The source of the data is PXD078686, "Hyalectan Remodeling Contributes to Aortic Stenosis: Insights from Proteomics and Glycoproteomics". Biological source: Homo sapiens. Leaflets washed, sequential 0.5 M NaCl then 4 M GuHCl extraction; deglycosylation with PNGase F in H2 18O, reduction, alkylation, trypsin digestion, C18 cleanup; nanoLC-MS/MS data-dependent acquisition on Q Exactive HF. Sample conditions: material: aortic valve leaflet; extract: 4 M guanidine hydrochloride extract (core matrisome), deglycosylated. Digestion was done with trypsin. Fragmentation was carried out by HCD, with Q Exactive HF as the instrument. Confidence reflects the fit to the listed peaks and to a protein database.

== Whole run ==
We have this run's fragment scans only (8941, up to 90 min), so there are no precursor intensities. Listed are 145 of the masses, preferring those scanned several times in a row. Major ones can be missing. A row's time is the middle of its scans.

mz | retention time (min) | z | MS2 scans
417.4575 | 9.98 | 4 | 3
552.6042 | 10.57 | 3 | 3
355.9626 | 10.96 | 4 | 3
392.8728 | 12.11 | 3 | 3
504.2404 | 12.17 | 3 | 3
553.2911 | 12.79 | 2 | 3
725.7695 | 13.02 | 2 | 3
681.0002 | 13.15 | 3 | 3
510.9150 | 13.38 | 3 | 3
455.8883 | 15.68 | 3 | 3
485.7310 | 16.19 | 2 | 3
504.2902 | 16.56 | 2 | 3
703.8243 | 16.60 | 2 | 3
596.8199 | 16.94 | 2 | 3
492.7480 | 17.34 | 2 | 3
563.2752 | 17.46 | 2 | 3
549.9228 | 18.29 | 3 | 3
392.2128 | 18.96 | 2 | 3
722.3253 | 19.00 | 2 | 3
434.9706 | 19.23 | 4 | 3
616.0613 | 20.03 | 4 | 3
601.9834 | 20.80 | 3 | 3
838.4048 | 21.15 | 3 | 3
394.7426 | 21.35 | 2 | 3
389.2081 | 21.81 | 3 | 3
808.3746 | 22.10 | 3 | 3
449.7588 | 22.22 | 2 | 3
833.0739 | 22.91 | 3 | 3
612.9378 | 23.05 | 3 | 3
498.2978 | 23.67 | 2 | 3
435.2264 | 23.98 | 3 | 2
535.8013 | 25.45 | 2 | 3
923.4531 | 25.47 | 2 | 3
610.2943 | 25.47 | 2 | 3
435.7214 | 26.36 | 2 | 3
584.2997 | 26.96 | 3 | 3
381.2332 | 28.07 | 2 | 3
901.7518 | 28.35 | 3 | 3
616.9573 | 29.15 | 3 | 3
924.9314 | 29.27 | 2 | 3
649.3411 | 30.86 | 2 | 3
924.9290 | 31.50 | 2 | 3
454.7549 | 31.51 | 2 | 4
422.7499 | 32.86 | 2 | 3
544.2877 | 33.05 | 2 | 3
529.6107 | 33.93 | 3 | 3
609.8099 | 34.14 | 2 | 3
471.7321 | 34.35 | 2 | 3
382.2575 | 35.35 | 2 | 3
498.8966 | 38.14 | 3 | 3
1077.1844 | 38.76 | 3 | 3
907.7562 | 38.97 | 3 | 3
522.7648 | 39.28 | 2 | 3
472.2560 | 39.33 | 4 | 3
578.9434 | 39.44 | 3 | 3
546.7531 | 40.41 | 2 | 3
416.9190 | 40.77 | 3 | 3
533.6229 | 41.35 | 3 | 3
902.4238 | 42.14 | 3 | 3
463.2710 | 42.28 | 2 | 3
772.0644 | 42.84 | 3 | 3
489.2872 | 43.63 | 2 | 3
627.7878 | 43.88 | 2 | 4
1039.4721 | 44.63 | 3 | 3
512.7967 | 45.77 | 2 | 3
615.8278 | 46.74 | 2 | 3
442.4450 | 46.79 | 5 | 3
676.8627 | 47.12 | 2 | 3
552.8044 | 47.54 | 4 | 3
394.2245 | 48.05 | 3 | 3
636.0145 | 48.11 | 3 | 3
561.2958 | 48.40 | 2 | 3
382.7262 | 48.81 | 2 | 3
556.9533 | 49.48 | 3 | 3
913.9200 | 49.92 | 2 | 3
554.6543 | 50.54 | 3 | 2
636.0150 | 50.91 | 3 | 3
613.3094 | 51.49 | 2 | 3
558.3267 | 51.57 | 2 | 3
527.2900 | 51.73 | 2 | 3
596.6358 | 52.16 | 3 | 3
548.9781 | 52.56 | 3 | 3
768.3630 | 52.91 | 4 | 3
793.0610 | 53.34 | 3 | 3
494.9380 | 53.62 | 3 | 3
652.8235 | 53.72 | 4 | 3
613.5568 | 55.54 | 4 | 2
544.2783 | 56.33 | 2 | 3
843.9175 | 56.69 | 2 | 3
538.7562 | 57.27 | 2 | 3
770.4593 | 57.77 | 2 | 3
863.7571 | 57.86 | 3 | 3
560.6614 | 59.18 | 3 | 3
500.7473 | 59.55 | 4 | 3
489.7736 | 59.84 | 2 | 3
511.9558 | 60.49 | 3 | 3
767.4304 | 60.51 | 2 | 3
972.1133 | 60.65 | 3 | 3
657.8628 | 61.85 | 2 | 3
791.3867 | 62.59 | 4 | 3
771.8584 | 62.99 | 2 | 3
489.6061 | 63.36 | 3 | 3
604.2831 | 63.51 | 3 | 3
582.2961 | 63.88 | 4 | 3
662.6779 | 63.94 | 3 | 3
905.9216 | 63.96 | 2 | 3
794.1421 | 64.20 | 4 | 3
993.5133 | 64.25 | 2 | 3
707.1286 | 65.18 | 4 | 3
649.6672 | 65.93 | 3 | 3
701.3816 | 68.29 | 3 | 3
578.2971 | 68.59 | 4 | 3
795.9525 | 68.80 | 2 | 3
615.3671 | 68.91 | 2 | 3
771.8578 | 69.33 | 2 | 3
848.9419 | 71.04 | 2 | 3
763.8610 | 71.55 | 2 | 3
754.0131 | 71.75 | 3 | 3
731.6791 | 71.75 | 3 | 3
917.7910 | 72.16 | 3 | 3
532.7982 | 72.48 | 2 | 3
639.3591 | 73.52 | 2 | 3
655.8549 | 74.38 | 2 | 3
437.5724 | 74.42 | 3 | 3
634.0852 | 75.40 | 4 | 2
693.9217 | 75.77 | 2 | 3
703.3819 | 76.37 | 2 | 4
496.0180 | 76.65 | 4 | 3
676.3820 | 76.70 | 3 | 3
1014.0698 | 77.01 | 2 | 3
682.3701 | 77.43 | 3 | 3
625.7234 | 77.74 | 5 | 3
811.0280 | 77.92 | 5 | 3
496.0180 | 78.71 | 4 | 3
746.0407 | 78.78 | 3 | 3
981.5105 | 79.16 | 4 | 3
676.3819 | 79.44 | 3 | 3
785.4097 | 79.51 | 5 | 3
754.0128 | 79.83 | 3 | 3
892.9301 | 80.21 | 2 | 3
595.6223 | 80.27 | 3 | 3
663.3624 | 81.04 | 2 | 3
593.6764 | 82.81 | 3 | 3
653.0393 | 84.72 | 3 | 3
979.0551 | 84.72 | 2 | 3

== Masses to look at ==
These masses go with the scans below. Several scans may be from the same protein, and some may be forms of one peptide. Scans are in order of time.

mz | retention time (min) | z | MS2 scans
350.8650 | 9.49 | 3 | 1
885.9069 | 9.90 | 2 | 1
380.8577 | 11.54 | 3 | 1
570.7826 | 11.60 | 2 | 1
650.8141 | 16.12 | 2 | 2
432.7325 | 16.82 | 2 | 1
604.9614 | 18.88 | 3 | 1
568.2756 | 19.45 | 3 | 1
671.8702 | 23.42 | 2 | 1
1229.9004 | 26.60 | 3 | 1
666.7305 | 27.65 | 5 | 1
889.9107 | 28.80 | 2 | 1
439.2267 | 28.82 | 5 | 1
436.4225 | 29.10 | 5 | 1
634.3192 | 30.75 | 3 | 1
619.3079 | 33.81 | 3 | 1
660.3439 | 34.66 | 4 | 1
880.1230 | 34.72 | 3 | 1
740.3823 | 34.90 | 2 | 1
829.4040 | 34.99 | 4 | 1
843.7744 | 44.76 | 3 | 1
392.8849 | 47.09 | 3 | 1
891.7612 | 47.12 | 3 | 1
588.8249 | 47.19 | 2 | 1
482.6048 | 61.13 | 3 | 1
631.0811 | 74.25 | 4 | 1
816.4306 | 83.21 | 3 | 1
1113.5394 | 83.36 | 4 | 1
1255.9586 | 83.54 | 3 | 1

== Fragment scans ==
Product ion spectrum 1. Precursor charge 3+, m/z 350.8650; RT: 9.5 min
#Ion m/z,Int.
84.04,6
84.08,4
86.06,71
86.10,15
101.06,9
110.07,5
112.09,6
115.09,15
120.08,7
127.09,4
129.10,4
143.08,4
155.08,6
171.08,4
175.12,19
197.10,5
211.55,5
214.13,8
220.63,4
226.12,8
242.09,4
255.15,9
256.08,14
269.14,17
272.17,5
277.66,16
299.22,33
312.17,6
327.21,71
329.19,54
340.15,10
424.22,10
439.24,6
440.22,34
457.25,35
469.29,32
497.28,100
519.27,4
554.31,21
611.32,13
Possible peptides: {"RDPKHEIR": 0.65}
Protein: Sulfotransferase 1C2 (SULT1C2, O00338), if the peptide is right
Fragment assignments:
175.12 y1 +R
554.31 y4 +HEI
277.66 y4++
497.28 b4
269.14 y4-NH3++
469.29 a4
84.04 imm(E-H2O)
84.08 imm(K-NH3)
86.10 imm(L/I)
110.07 imm(H)
112.09 imm(R-NH3)

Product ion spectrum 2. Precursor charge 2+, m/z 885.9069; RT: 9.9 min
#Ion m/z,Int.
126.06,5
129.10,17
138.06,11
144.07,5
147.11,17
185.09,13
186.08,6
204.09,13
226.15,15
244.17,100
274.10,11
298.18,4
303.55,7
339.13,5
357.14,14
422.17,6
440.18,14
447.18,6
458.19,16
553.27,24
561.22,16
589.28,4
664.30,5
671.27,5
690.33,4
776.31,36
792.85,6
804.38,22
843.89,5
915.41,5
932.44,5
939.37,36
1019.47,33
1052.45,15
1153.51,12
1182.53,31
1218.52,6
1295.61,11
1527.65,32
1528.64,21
Possible peptides: {"GDTTTLYSQGGHGHDPK": 0.99}
Protein: Latent-transforming growth factor beta-binding protein 2 (LTBP2, Q14767)
Fragment assignments:
147.11 y1 +K
244.17 y2 +P
553.27 y5 +GHD
690.33 y6 +H
804.38 y8 +GG
932.44 y9 +Q
1019.47 y10 +S
1182.53 y11 +Y
1295.61 y12 +L
274.10 b3 +GDT
589.28 b6 +TTL
1218.52 b12
1527.65 b15 +GHD
129.10 y1-H2O
226.15 y2-H2O
915.41 y9-NH3
357.14 b4-H2O
458.19 b5-H2O
447.18 HGHD internal

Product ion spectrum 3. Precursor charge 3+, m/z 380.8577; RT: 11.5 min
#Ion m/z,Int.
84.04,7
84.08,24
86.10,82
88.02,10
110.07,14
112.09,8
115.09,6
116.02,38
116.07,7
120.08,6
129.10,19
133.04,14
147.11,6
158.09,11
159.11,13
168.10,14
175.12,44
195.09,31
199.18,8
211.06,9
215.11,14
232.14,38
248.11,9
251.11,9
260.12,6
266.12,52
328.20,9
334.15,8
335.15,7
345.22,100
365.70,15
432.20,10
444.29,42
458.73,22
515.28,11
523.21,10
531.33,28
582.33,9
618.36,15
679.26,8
Possible peptides: {"GHAPC[Carbamidomethyl]SSVLGR": 0.99}
Protein: Latent-transforming growth factor beta-binding protein 2 (LTBP2, Q14767)
Fragment assignments:
175.12 y1 +R
232.14 y2 +G
345.22 y3 +L
444.29 y4 +V
531.33 y5 +S
618.36 y6 +S
195.09 b2 +GH
266.12 b3 +A
523.21 b5 +PC[Carbamidomethyl]
158.09 y1-NH3
215.11 y2-NH3
328.20 y3-NH3
248.11 b3-H2O
679.26 b7-H2O
86.10 imm(L/I)
110.07 imm(H)
112.09 imm(R-NH3)
133.04 imm(C(cam))

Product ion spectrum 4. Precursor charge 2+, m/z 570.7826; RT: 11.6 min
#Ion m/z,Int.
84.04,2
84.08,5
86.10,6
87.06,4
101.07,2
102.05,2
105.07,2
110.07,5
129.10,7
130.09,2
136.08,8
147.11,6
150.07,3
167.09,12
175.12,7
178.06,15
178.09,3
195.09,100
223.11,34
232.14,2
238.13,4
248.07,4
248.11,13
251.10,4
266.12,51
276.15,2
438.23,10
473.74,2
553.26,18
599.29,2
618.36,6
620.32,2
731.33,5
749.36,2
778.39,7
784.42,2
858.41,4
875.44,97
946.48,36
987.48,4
The same neutral mass as scan 3, in a different charge state and at about the same time. Recurring here: that scan's b2, b3, y1, y2 and y6.
Possible peptides: {"GHAPC[Carbamidomethyl]SSVLGR": 0.99}
Protein: Latent-transforming growth factor beta-binding protein 2 (LTBP2, Q14767)
Fragment assignments:
175.12 y1 +R
232.14 y2 +G
618.36 y6
778.39 y7 +C[Carbamidomethyl]
875.44 y8 +P
438.23 y8++
946.48 y9 +A
473.74 y9++
195.09 b2 +GH
266.12 b3 +A
858.41 y8-NH3
248.11 b3-H2O
167.09 a2
238.13 a3
248.07 C[Carbamidomethyl]S internal
86.10 imm(L/I)
110.07 imm(H)

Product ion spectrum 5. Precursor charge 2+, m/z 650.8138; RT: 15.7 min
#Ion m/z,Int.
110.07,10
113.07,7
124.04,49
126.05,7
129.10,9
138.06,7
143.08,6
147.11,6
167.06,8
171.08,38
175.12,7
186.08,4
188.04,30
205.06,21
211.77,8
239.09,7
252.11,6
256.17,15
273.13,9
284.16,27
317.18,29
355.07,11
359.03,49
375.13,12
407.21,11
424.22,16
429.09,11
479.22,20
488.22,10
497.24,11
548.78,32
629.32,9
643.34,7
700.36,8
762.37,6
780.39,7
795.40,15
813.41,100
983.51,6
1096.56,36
Possible peptides: {"GM[Oxidation]P[Oxidation]GLP[Oxidation]GPAGTP[Oxidation]GK": 0.75}
Protein: Collagen alpha-2(V) chain (COL5A2, P05997), if the peptide is right
Fragment assignments:
147.11 y1 +K
317.18 y3 +P[Oxidation]G
643.34 y7
700.36 y8 +G
813.41 y9 +P[Oxidation]
407.21 y9++
983.51 y11 +GL
1096.56 y12 +P[Oxidation]
548.78 y12++
205.06 b2 +GM[Oxidation]
375.13 b4 +P[Oxidation]G
488.22 b5 +L
129.10 y1-H2O
795.40 y9-H2O
424.22 b5-CH4SO
143.08 P[Oxidation]G-CO internal
171.08 P[Oxidation]G internal
284.16 P[Oxidation]GL internal
497.24 P[Oxidation]GPAGT internal

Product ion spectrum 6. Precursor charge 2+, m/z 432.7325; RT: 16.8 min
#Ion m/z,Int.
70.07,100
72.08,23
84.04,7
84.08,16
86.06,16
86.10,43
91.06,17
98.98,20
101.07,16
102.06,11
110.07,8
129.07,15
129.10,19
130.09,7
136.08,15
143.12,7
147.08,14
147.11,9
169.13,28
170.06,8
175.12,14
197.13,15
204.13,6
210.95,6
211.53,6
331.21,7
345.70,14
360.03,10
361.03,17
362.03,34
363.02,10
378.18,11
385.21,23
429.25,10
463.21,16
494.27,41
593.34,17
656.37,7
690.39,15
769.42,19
Possible peptides: {"SSPVYVGR": 0.99}
Protein: Protein-glutamine gamma-glutamyltransferase 2 (TGM2, P21980)
Fragment assignments:
175.12 y1 +R
331.21 y3 +VG
494.27 y4 +Y
593.34 y5 +V
690.39 y6 +P
345.70 y6++
147.08 a2
70.07 imm(P)
72.08 imm(V)
136.08 imm(Y)

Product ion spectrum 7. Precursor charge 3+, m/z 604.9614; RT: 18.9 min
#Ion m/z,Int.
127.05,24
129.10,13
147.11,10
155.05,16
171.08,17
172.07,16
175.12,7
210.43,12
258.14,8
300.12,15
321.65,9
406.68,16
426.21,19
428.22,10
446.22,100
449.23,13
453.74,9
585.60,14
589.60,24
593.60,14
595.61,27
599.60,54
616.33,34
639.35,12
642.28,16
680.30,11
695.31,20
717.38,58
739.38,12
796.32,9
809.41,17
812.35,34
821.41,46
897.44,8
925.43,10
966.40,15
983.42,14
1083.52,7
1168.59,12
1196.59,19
Possible peptides: {"GNP[Oxidation]GERGEP[Oxidation]GITGLP[Oxidation]GEK": 0.35}
Protein: Collagen alpha-2(V) chain (COL5A2, P05997), if the peptide is right
Fragment assignments:
147.11 y1 +K
446.22 y4 +P[Oxidation]GE
616.33 y6 +GL
717.38 y7 +T
821.41 y16++
172.07 b2 +GN
983.42 b10
129.10 y1-H2O
258.14 y2-H2O
428.22 y4-H2O
1168.59 y12-H2O
155.05 b2-NH3
796.32 b8-NH3
966.40 b10-NH3
171.08 P[Oxidation]G internal
300.12 P[Oxidation]GE internal
642.28 P[Oxidation]GERGE internal

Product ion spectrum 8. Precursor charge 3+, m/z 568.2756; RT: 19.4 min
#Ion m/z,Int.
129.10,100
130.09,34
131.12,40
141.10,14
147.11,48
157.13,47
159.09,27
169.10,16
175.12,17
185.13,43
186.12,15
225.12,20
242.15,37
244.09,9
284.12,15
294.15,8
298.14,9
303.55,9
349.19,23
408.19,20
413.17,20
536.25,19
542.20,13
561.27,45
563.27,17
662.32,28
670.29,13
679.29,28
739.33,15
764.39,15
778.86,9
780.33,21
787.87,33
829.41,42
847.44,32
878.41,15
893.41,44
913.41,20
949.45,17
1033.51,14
Possible peptides: {"KPAEDEWGKTPDAMK": 0.99}
Protein: Ferritin light chain (FTL, P02792)
Fragment assignments:
147.11 y1 +K
349.19 y3 +AM
561.27 y5 +PD
662.32 y6 +T
847.44 y8 +GK
1033.51 y9 +W
739.33 y13++
787.87 y14++ +P
670.29 b6
913.41 b8 +WG
778.86 b14++
129.10 y1-H2O
130.09 y1-NH3
563.27 b10-NH3++
284.12 PDA internal
298.14 PAE internal
413.17 PAED internal
159.09 imm(W)

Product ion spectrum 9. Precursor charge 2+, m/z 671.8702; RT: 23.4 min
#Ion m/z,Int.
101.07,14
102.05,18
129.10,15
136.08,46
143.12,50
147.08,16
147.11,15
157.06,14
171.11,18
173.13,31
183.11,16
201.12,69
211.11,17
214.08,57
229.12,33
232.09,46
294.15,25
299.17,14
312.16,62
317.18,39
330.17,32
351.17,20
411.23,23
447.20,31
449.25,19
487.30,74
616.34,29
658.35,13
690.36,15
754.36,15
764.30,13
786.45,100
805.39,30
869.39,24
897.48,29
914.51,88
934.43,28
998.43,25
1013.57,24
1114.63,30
Possible peptides: {"EVTVQGLEPSRK": 0.99}
Protein: Tenascin-X (TNXB, P22105)
Fragment assignments:
147.11 y1 +K
487.30 y4 +PSR
616.34 y5 +E
786.45 y7 +GL
914.51 y8 +Q
1013.57 y9 +V
1114.63 y10 +T
229.12 b2 +EV
330.17 b3 +T
129.10 y1-H2O
897.48 y8-NH3
449.25 y8-NH3++
211.11 b2-H2O
312.16 b3-H2O
411.23 b4-H2O
102.05 a1
201.12 a2
143.12 GL-CO internal
171.11 GL internal
299.17 QGL internal
101.07 imm(Q)

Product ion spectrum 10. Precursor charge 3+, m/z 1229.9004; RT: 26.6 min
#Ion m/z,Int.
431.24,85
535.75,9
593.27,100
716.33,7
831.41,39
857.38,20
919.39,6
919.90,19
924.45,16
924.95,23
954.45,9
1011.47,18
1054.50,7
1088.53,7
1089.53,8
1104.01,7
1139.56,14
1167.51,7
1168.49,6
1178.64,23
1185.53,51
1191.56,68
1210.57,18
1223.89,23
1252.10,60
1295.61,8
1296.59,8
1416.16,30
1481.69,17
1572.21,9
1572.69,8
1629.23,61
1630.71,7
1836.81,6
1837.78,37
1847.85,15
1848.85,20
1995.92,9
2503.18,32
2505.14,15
Possible peptides: {"DGAVGERGDRGDP[Oxidation]GPAGLP[Oxidation]GSQGAP[Oxidation]GTP[Oxidation]GPVGAP[Oxidation]GDAGQR": 0.30}
Protein: Collagen alpha-2(V) chain (COL5A2, P05997), if the peptide is right
Fragment assignments:
431.24 y4
716.33 y7 +P[Oxidation]GD
1210.57 y13
1481.69 y16 +P[Oxidation]GT
1054.50 y23++
2503.18 y28
1252.10 y28++
1416.16 y31++ +RGD
1191.56 y39+++
857.38 b9
535.75 b11++ +RG
1185.53 b12 +D
593.27 b12++
1104.01 b24++
1629.23 b36++
1167.51 b12-H2O
1168.49 b12-NH3
1223.89 precursor-H2O+++

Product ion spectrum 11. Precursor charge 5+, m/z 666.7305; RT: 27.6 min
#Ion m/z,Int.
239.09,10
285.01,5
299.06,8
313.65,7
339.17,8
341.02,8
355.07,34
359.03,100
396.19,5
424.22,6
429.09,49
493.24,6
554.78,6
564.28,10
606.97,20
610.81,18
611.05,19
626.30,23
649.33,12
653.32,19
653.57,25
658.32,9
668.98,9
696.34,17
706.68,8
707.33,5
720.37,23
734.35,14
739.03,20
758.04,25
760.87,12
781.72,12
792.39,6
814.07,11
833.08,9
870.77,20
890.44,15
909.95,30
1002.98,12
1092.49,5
Possible peptides: {"VGPP[Oxidation]GPAGAP[Oxidation]GPAGPLGEP[Oxidation]GKEGPP[Oxidation]GLRGDP[Oxidation]GSHGR": 0.35}
Protein: Collagen alpha-2(V) chain (COL5A2, P05997), if the peptide is right
Fragment assignments:
626.30 y6
313.65 y6++
696.34 y14++
760.87 y15++ +E
909.95 y18++ +P[Oxidation]GK
606.97 y18+++
1002.98 y20++ +GE
668.98 y20+++
706.68 y21+++ +L
739.03 y22+++ +P
758.04 y23+++ +G
781.72 y24+++ +A
814.07 y25+++ +P
833.08 y26+++ +G
870.77 y27+++ +P[Oxidation]
424.22 b5
649.33 b8 +PAG
720.37 b9 +A
890.44 b11 +P[Oxidation]G
339.17 P[Oxidation]GPA internal
396.19 P[Oxidation]GPAG internal
493.24 PP[Oxidation]GPAG internal

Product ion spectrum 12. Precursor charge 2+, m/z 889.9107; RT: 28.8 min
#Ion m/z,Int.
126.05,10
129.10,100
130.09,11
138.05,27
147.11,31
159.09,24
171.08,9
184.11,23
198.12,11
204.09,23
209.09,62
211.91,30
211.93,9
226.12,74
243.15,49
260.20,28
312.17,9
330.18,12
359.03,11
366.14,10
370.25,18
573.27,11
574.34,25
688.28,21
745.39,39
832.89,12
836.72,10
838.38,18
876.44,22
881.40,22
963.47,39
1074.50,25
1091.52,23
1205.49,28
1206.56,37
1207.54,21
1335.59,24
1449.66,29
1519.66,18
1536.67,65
Possible peptides: {"NKSNEDQSMGNWQIK": 0.99}
Protein: Prelamin-A/C (LMNA, P02545)
Fragment assignments:
147.11 y1 +K
260.20 y2 +I
574.34 y4 +WQ
745.39 y6 +GN
876.44 y7 +M
963.47 y8 +S
1091.52 y9 +Q
1206.56 y10 +D
1335.59 y11 +E
1449.66 y12 +N
1536.67 y13 +S
832.89 y14++ +K
243.15 b2 +NK
330.18 b3 +S
573.27 b5 +NE
688.28 b6 +D
1205.49 b11
129.10 y1-H2O
130.09 y1-NH3
370.25 y3-H2O
1074.50 y9-NH3
1519.66 y13-NH3
226.12 b2-NH3
312.17 b3-H2O
881.40 precursor-NH3++
159.09 imm(W)

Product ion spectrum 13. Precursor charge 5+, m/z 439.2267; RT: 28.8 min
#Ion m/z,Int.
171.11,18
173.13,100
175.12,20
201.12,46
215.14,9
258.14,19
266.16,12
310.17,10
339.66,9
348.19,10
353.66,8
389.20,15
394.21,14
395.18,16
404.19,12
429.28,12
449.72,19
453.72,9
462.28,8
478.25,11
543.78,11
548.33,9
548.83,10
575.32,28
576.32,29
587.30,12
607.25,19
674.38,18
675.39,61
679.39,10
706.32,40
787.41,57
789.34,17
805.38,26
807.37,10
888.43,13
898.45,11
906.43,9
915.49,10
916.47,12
Possible peptides: {"VPGHEEGVTISGLEPDHKYK": 0.90}
Protein: Tenascin-X (TNXB, P22105)
Fragment assignments:
310.17 y2 +YK
575.32 y4 +HK
787.41 y6 +PD
394.21 y6++
916.47 y7 +E
543.78 y9++ +GL
587.30 y10++ +S
706.32 b7
353.66 b7++
805.38 b8 +V
906.43 b9 +T
453.72 b9++
898.45 y7-H2O
449.72 y7-H2O++
888.43 b9-H2O
258.14 GVT internal
607.25 PGHEEG internal

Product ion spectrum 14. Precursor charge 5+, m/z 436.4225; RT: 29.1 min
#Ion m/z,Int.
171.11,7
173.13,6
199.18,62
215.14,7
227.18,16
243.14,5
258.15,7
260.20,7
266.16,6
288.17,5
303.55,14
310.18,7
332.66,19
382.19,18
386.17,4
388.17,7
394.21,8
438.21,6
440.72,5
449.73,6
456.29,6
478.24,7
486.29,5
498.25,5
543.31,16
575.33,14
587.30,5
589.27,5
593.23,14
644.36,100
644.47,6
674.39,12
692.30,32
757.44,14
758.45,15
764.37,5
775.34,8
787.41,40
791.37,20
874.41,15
Possible peptides: {"VPGHEDGVTISGLEPDHKYK": 0.90}
Protein: Tenascin-X (TNXB, P22105)
Fragment assignments:
310.18 y2 +YK
575.33 y4 +HK
288.17 y4++
787.41 y6 +PD
394.21 y6++
587.30 y10++
692.30 b7
791.37 b8 +V
449.73 y7-H2O++
874.41 b9-H2O
258.15 GVT internal
478.24 PDHK internal
593.23 PGHEDG internal
Probably co-isolated: IITGPEIK, 2+, precursor 435.77. Ions: b2 227.18, y2 260.20, y4 486.29, y5 543.31, y6 644.36, y7 757.44

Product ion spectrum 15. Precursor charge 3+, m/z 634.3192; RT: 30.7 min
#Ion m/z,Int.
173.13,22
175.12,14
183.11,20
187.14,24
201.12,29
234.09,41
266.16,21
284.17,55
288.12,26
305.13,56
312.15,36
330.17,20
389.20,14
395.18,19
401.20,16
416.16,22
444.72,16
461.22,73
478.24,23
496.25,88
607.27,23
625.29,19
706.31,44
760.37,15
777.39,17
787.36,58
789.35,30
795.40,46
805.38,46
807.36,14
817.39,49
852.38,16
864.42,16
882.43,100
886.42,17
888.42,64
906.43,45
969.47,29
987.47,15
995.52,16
Compared with scan 13, the neutral mass is about 291.16 Da lighter. The peaks in common include that scan's b7, b8 and b9. Moved by the same mass: that scan's y6 to 496.25 (y4 here), y7 to 625.29 (y5 here).
Possible peptides: {"VPGHEEGVTISGLEPDHK": 0.90}
Protein: Tenascin-X (TNXB, P22105)
Fragment assignments:
284.17 y2 +HK
496.25 y4 +PD
625.29 y5 +E
795.40 y7 +GL
882.43 y8 +S
995.52 y9 +I
706.31 b7
805.38 b8 +V
906.43 b9 +T
266.16 y2-H2O
478.24 y4-H2O
777.39 y7-H2O
389.20 y7-H2O++
864.42 y8-H2O
888.42 b9-H2O
444.72 b9-H2O++
173.13 VT-CO internal
183.11 VT-H2O internal
201.12 VT internal

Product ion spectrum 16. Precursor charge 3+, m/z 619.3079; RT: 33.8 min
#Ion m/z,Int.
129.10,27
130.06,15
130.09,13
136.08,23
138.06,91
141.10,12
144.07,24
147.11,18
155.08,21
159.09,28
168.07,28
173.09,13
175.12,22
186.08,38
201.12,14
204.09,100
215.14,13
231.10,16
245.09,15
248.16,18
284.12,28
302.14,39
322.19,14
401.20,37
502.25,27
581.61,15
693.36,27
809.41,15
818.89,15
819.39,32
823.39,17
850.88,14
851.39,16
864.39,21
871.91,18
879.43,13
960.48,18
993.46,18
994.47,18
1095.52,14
Possible peptides: {"IPASQHTQNWSATWTK": 0.90}
Protein: Vinexin (SORBS3, O60504)
Fragment assignments:
147.11 y1 +K
248.16 y2 +T
693.36 y6
879.43 y7 +W
823.39 y14++
871.91 y15++ +P
581.61 y15+++
129.10 y1-H2O
130.09 y1-NH3
159.09 imm(W)

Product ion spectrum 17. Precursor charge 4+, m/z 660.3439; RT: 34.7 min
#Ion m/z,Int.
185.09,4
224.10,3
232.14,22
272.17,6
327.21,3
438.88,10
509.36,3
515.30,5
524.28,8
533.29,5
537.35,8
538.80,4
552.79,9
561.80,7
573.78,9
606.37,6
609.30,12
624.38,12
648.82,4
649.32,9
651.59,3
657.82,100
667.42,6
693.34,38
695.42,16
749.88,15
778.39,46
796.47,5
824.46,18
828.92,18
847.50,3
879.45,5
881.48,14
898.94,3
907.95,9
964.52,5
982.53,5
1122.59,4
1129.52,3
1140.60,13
Possible peptides: {"RLGPLSAEGTTGLAPAGQTSEESRPR": 0.99}
Protein: Tenascin-X (TNXB, P22105) (or a close relative)
Fragment assignments:
272.17 y2 +PR
515.30 y4 +SR
573.78 y10++
609.30 y11++ +A
657.82 y12++ +P
438.88 y12+++
693.34 y13++ +A
749.88 y14++ +L
778.39 y15++ +G
828.92 y16++ +T
879.45 y17++ +T
907.95 y18++ +G
327.21 b3 +RLG
537.35 b5 +PL
624.38 b6 +S
695.42 b7 +A
824.46 b8 +E
881.48 b9 +G
982.53 b10 +T
1140.60 b12 +TG
1129.52 y10-NH3
648.82 y12-H2O++
649.32 y12-NH3++
898.94 y18-H2O++
606.37 b6-H2O
964.52 b10-H2O
533.29 b11-H2O++
1122.59 b12-H2O
561.80 b12-H2O++
509.36 a5
667.42 a7
796.47 a8

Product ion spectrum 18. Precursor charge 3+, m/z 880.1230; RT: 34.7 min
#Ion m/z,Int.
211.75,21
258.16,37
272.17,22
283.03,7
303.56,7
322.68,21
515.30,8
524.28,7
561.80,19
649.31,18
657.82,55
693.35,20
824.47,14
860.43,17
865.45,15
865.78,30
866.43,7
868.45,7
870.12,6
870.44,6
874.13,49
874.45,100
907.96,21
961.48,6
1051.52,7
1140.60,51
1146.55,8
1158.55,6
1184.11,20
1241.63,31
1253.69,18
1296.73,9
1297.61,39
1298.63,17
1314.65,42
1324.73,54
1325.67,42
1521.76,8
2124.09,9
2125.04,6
Same neutral mass as scan 17, at another charge and at about the same time. Shared peaks include that scan's b8, b12, y2, y4, y12++, y13++ and y18++.
Possible peptides: {"RLGPLSAEGTTGLAPAGQTSEESRPR": 0.90}
Protein: Tenascin-X (TNXB, P22105) (or a close relative)
Fragment assignments:
272.17 y2 +PR
515.30 y4 +SR
258.16 y4++
322.68 y5++ +E
860.43 y7 +SE
961.48 y8 +T
1146.55 y10 +GQ
1314.65 y12 +PA
657.82 y12++
693.35 y13++ +A
907.96 y18++
1051.52 y21++ +SAE
1241.63 y25++
824.47 b8
1140.60 b12
1253.69 b13 +L
1324.73 b14 +A
2124.09 b22
1184.11 b24++ +SR
1297.61 y12-NH3
649.31 y12-NH3++
870.44 y17-H2O++
561.80 b12-H2O++
1296.73 a14
874.13 precursor-H2O+++
874.45 precursor-NH3+++

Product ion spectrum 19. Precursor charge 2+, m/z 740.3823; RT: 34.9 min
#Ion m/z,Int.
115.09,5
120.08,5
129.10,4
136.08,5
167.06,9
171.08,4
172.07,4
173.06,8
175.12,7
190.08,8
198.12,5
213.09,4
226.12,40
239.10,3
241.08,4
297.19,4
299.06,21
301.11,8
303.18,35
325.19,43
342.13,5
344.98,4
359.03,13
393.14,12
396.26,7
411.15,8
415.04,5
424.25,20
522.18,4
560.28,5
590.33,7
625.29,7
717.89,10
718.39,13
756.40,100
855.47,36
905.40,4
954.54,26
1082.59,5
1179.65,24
Possible peptides: {"DGQPQVVPVAADQR": 0.99}
Protein: Tenascin-X (TNXB, P22105)
Fragment assignments:
175.12 y1 +R
303.18 y2 +Q
560.28 y5 +AAD
756.40 y7 +PV
855.47 y8 +V
954.54 y9 +V
1082.59 y10 +Q
1179.65 y11 +P
590.33 y11++
173.06 b2 +DG
301.11 b3 +Q
625.29 b6 +PQV
198.12 QP-CO internal
226.12 QP internal
325.19 PQV internal
424.25 PQVV internal

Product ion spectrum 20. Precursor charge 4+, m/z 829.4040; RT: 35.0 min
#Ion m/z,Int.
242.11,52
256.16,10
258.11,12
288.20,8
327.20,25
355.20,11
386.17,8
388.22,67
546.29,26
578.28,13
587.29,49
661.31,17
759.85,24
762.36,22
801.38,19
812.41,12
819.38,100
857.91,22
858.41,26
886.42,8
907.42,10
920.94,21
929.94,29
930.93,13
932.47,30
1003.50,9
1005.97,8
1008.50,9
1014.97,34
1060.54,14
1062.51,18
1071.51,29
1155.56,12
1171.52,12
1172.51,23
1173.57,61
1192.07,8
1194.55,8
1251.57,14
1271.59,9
Possible peptides: {"GPEGPQGQRGETGPP[Oxidation]GPVGSP[Oxidation]GLP[Oxidation]GAIGTDGTP[Oxidation]GAK": 0.35}
Protein: Collagen alpha-2(V) chain (COL5A2, P05997), if the peptide is right
Fragment assignments:
388.22 y4
546.29 y6 +GT
661.31 y7 +D
762.36 y8 +T
819.38 y9 +G
932.47 y10 +I
1003.50 y11 +A
1060.54 y12 +G
1173.57 y13 +P[Oxidation]
587.29 y13++
907.42 b9
1194.55 b12 +GET
1251.57 b13 +G
759.85 b16++ +PP[Oxidation]G
857.91 b18++ +PV
886.42 b19++ +G
929.94 b20++ +S
1014.97 b22++ +P[Oxidation]G
1071.51 b23++ +L
1192.07 b26++ +P[Oxidation]GA
801.38 y9-H2O
1155.56 y13-H2O
578.28 y13-H2O++
920.94 b20-H2O++
1005.97 b22-H2O++
1062.51 b23-H2O++
242.11 P[Oxidation]GA internal
258.11 GSP[Oxidation] internal
355.20 LP[Oxidation]GA internal
858.41 b18++ iso1

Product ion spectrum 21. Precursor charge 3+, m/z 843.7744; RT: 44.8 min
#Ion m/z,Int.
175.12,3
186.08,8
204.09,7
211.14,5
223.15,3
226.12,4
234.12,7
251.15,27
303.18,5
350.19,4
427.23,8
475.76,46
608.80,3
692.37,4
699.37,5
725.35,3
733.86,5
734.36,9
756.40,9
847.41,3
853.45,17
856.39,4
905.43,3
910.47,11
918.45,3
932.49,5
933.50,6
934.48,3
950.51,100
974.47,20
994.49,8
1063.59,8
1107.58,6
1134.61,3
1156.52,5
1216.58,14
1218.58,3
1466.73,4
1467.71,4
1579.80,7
Possible peptides: {"LHPTATASSQLSSNALPPGPGLEQR": 0.99}
Protein: Latent-transforming growth factor beta-binding protein 2 (LTBP2, Q14767)
Fragment assignments:
175.12 y1 +R
303.18 y2 +Q
699.37 y6
350.19 y6++
756.40 y7 +G
853.45 y8 +P
427.23 y8++
950.51 y9 +P
475.76 y9++
1063.59 y10 +L
251.15 b2 +LH
692.37 b7
994.49 b10 +SSQ
1107.58 b11 +L
1466.73 b15
733.86 b15++
1579.80 b16 +L
932.49 y9-H2O
910.47 y18-H2O++
725.35 b15-NH3++
223.15 a2
211.14 LP internal

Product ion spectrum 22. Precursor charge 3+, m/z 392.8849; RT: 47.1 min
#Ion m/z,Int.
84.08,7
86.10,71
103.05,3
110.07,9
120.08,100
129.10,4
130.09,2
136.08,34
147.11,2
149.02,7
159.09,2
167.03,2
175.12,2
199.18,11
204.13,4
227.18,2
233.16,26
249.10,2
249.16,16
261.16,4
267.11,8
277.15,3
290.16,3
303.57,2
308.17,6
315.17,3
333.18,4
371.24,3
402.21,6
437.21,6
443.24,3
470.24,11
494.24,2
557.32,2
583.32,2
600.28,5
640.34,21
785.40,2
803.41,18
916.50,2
Possible peptides: {"FLLYGLHEGK": 0.99}
Protein: Tenascin-X (TNXB, P22105) (or a close relative)
Fragment assignments:
147.11 y1 +K
204.13 y2 +G
333.18 y3 +E
470.24 y4 +H
583.32 y5 +L
640.34 y6 +G
803.41 y7 +Y
402.21 y7++
261.16 b2 +FL
129.10 y1-H2O
130.09 y1-NH3
315.17 y3-H2O
785.40 y7-H2O
233.16 a2
199.18 LL-CO internal
227.18 LL internal
249.10 HE-H2O internal
249.16 LY-CO internal
267.11 HE internal
277.15 LY internal
308.17 GLH internal
437.21 GLHE internal
84.08 imm(K-NH3)
86.10 imm(L/I)
110.07 imm(H)
120.08 imm(F)
136.08 imm(Y)

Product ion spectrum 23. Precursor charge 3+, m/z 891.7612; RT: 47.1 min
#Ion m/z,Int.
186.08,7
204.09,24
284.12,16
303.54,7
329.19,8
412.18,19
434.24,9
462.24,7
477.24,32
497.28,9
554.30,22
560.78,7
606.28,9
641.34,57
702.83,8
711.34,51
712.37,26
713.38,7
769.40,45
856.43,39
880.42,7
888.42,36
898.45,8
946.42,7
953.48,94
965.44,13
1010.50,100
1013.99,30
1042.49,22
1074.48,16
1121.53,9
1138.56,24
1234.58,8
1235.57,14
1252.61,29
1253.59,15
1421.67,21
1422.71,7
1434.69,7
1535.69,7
Possible peptides: unassigned

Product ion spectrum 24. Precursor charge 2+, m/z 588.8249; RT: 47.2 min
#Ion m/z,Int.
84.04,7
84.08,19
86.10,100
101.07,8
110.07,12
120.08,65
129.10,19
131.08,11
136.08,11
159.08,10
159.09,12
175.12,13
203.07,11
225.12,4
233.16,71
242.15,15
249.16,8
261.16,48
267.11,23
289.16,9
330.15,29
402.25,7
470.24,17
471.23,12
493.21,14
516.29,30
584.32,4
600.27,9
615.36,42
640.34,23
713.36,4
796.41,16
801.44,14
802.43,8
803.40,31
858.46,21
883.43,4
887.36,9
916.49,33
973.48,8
Same neutral mass as scan 22, at another charge and at about the same time. The peaks in common include scan 22's b2, y4, y6 and y7.
Possible peptides: {"FLLYGLHEGK": 0.90}
Protein: Tenascin-X (TNXB, P22105) (or a close relative)
Fragment assignments:
470.24 y4
640.34 y6 +GL
803.40 y7 +Y
916.49 y8 +L
261.16 b2 +FL
129.10 y1-H2O
233.16 a2
471.23 YGLH internal
84.04 imm(E-H2O)
84.08 imm(K-NH3)
86.10 imm(L/I)
110.07 imm(H)
120.08 imm(F)
136.08 imm(Y)

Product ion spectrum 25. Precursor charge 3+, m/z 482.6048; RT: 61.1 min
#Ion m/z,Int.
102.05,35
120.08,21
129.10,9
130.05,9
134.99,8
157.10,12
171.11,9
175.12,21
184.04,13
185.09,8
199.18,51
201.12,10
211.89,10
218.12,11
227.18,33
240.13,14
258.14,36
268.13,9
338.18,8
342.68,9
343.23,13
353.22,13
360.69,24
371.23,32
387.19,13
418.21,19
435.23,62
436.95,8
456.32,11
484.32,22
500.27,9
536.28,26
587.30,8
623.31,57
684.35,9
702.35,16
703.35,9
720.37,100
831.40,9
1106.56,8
Possible peptides: {"ILISGLEPSTPYR": 0.99}
Protein: Tenascin-X (TNXB, P22105) (or a close relative)
Fragment assignments:
175.12 y1 +R
338.18 y2 +Y
435.23 y3 +P
218.12 y3++
536.28 y4 +T
623.31 y5 +S
720.37 y6 +P
360.69 y6++
227.18 b2 +IL
484.32 b5 +ISG
418.21 y3-NH3
702.35 y6-H2O
703.35 y6-NH3
831.40 y7-H2O
199.18 a2
456.32 a5
157.10 PS-CO internal
171.11 GL internal
185.09 PS internal
201.12 IS internal
240.13 ISG-H2O internal
258.14 ISG internal
371.23 LISG internal
387.19 SGLE internal
102.05 imm(E)

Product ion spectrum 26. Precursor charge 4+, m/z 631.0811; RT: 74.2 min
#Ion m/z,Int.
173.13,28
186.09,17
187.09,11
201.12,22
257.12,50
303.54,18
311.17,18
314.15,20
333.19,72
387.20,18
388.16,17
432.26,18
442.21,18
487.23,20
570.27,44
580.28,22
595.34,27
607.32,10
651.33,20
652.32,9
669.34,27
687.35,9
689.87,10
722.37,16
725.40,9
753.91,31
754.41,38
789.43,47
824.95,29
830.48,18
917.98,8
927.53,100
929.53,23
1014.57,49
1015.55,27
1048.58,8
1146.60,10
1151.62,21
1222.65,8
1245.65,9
Possible peptides: {"AGQMVTVWAAGAGVAHSPPSTLVWK": 0.99}
Protein: Lamin-B2 (LMNB2, Q03252)
Fragment assignments:
333.19 y2 +WK
432.26 y3 +V
830.48 y7
927.53 y8 +P
1014.57 y9 +S
1151.62 y10 +H
1222.65 y11 +A
689.87 y13++ +GV
725.40 y14++ +A
753.91 y15++ +G
789.43 y16++ +A
824.95 y17++ +A
917.98 y18++ +W
257.12 b3 +AGQ
388.16 b4 +M
487.23 b5 +V
687.35 b7 +TV
570.27 b6-H2O
669.34 b7-H2O
173.13 VT-CO internal
186.09 GQ internal
201.12 VT internal
387.20 TVW internal
595.34 PPSTLV internal
754.41 y15++ iso1

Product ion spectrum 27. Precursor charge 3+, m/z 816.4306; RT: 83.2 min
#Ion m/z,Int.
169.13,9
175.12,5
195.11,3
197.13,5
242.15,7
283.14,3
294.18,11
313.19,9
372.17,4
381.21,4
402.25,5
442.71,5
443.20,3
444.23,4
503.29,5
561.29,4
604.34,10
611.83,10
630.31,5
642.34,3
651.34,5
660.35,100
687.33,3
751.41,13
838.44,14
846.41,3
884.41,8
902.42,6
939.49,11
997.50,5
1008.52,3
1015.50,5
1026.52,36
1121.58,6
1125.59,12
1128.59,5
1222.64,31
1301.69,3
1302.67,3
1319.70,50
Possible peptides: {"LQAMWGQSLLPPVSTSFTTGGLR": 0.99}
Protein: Tenascin-X (TNXB, P22105)
Fragment assignments:
175.12 y1 +R
402.25 y4 +GGL
503.29 y5 +T
604.34 y6 +T
751.41 y7 +F
838.44 y8 +S
939.49 y9 +T
1026.52 y10 +S
1125.59 y11 +V
1222.64 y12 +P
611.83 y12++
1319.70 y13 +P
660.35 y13++
242.15 b2 +LQ
313.19 b3 +A
444.23 b4 +M
630.31 b5 +W
687.33 b6 +G
902.42 b8 +QS
1015.50 b9 +L
1128.59 b10 +L
1301.69 y13-H2O
1302.67 y13-NH3
651.34 y13-H2O++
884.41 b8-H2O
997.50 b9-H2O
169.13 PV-CO internal
195.11 PP internal
197.13 PV internal
294.18 PPV internal
372.17 WGQ internal
381.21 PPVS internal

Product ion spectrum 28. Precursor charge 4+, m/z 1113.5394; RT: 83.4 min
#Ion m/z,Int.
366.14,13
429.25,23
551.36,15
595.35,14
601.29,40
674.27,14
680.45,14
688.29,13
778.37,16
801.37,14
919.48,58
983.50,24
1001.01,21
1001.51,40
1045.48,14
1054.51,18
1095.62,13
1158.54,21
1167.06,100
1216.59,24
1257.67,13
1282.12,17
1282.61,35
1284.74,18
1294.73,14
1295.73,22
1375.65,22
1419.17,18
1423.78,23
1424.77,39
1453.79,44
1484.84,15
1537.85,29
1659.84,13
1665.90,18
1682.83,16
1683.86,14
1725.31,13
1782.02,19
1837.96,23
Possible peptides: {"LGELTMTDATPDSLSLSWTVPEGQFDHFLVQYRN[Deamidated]GDGQPK": 0.50}
Protein: Tenascin-X (TNXB, P22105), if the peptide is right
Fragment assignments:
601.29 y6
1659.84 y14
1167.06 y20++
778.37 y20+++
1216.59 y21++ +V
1158.54 y20-NH3++

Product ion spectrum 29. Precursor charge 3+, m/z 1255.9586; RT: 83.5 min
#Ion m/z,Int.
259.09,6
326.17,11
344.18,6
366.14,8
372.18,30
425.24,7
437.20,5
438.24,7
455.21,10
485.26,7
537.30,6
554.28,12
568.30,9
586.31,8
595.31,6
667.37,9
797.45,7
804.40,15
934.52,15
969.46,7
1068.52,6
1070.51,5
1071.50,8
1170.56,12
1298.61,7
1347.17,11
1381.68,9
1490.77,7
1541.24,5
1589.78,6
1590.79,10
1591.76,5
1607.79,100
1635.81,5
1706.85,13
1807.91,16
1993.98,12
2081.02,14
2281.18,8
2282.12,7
Possible peptides: {"LEELTVTDATPDSLSLSWTVPEGQFDHFLVQYK": 0.99}
Protein: Tenascin-X (TNXB, P22105)
Fragment assignments:
438.24 y3 +QYK
537.30 y4 +V
797.45 y6 +FL
934.52 y7 +H
1381.68 y11
1607.79 y13 +PE
804.40 y13++
1706.85 y14 +V
1807.91 y15 +T
1993.98 y16 +W
2081.02 y17 +S
1298.61 y22++
1347.17 y23++ +P
1541.24 y27++
1590.79 y28++ +V
372.18 b3 +LEE
485.26 b4 +L
586.31 b5 +T
1589.78 y13-H2O
568.30 b5-H2O
667.37 b6-H2O
344.18 a3
259.09 EE internal
326.17 VPE internal

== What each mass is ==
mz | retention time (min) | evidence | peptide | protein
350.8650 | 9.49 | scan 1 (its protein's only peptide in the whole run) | RDPKHEIR (uncertain) | SULT1C2, if the peptide is right (rests on one peptide)
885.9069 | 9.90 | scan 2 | GDTTTLYSQGGHGHDPK | LTBP2
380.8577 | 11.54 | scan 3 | GHAPC[Carbamidomethyl]SSVLGR | LTBP2
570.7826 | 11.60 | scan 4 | GHAPC[Carbamidomethyl]SSVLGR | LTBP2
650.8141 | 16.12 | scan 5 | GM[Oxidation]P[Oxidation]GLP[Oxidation]GPAGTP[Oxidation]GK (uncertain) | COL5A2, if the peptide is right
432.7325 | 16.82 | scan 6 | SSPVYVGR | TGM2
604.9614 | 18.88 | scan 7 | GNP[Oxidation]GERGEP[Oxidation]GITGLP[Oxidation]GEK (only a guess) | COL5A2, if the peptide is right
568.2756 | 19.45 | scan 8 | KPAEDEWGKTPDAMK | FTL
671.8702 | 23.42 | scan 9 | EVTVQGLEPSRK | TNXB
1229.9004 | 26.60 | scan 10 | DGAVGERGDRGDP[Oxidation]GPAGLP[Oxidation]GSQGAP[Oxidation]GTP[Oxidation]GPVGAP[Oxidation]GDAGQR (only a guess) | COL5A2, if the peptide is right
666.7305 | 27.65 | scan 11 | VGPP[Oxidation]GPAGAP[Oxidation]GPAGPLGEP[Oxidation]GKEGPP[Oxidation]GLRGDP[Oxidation]GSHGR (only a guess) | COL5A2, if the peptide is right
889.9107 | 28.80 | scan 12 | NKSNEDQSMGNWQIK | LMNA
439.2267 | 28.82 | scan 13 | VPGHEEGVTISGLEPDHKYK | TNXB
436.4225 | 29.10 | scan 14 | VPGHEDGVTISGLEPDHKYK | TNXB
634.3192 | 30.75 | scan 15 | VPGHEEGVTISGLEPDHK | TNXB
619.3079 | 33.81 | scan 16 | IPASQHTQNWSATWTK | SORBS3
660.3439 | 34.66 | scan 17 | RLGPLSAEGTTGLAPAGQTSEESRPR | TNXB (or a close relative)
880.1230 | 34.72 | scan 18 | RLGPLSAEGTTGLAPAGQTSEESRPR | TNXB (or a close relative)
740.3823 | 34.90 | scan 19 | DGQPQVVPVAADQR | TNXB
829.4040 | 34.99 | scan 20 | GPEGPQGQRGETGPP[Oxidation]GPVGSP[Oxidation]GLP[Oxidation]GAIGTDGTP[Oxidation]GAK (only a guess) | COL5A2, if the peptide is right
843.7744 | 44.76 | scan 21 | LHPTATASSQLSSNALPPGPGLEQR | LTBP2
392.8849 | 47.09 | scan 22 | FLLYGLHEGK | TNXB (or a close relative)
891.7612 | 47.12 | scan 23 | unlabelled | -
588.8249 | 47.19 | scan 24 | FLLYGLHEGK | TNXB (or a close relative)
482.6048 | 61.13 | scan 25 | ILISGLEPSTPYR | TNXB (or a close relative)
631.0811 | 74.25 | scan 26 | AGQMVTVWAAGAGVAHSPPSTLVWK | LMNB2
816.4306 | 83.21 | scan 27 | LQAMWGQSLLPPVSTSFTTGGLR | TNXB
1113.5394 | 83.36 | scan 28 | LGELTMTDATPDSLSLSWTVPEGQFDHFLVQYRN[Deamidated]GDGQPK (uncertain) | TNXB, if the peptide is right
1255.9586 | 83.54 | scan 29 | LEELTVTDATPDSLSLSWTVPEGQFDHFLVQYK | TNXB

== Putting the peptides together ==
- Scans 2, 3, 4 and 21: 3 peptides of Latent-transforming growth factor beta-binding protein 2 (LTBP2, Q14767). These scans cover residues 300-324, 376-392 and 1419-1429 of its 1821 residues.
- Scans 9, 13, 14, 15, 17, 18, 19, 22, 24, 25, 27 and 29: 10 peptides of Tenascin-X (TNXB, P22105). These scans cover residues 1512-1525, 2033-2052, 2240-2259, 2306-2338, 3407-3418, 3609-3657 and 4001-4023 of its 4244 residues. 3 of the peptides could also come from a close relative. Scan 28 may belong here too.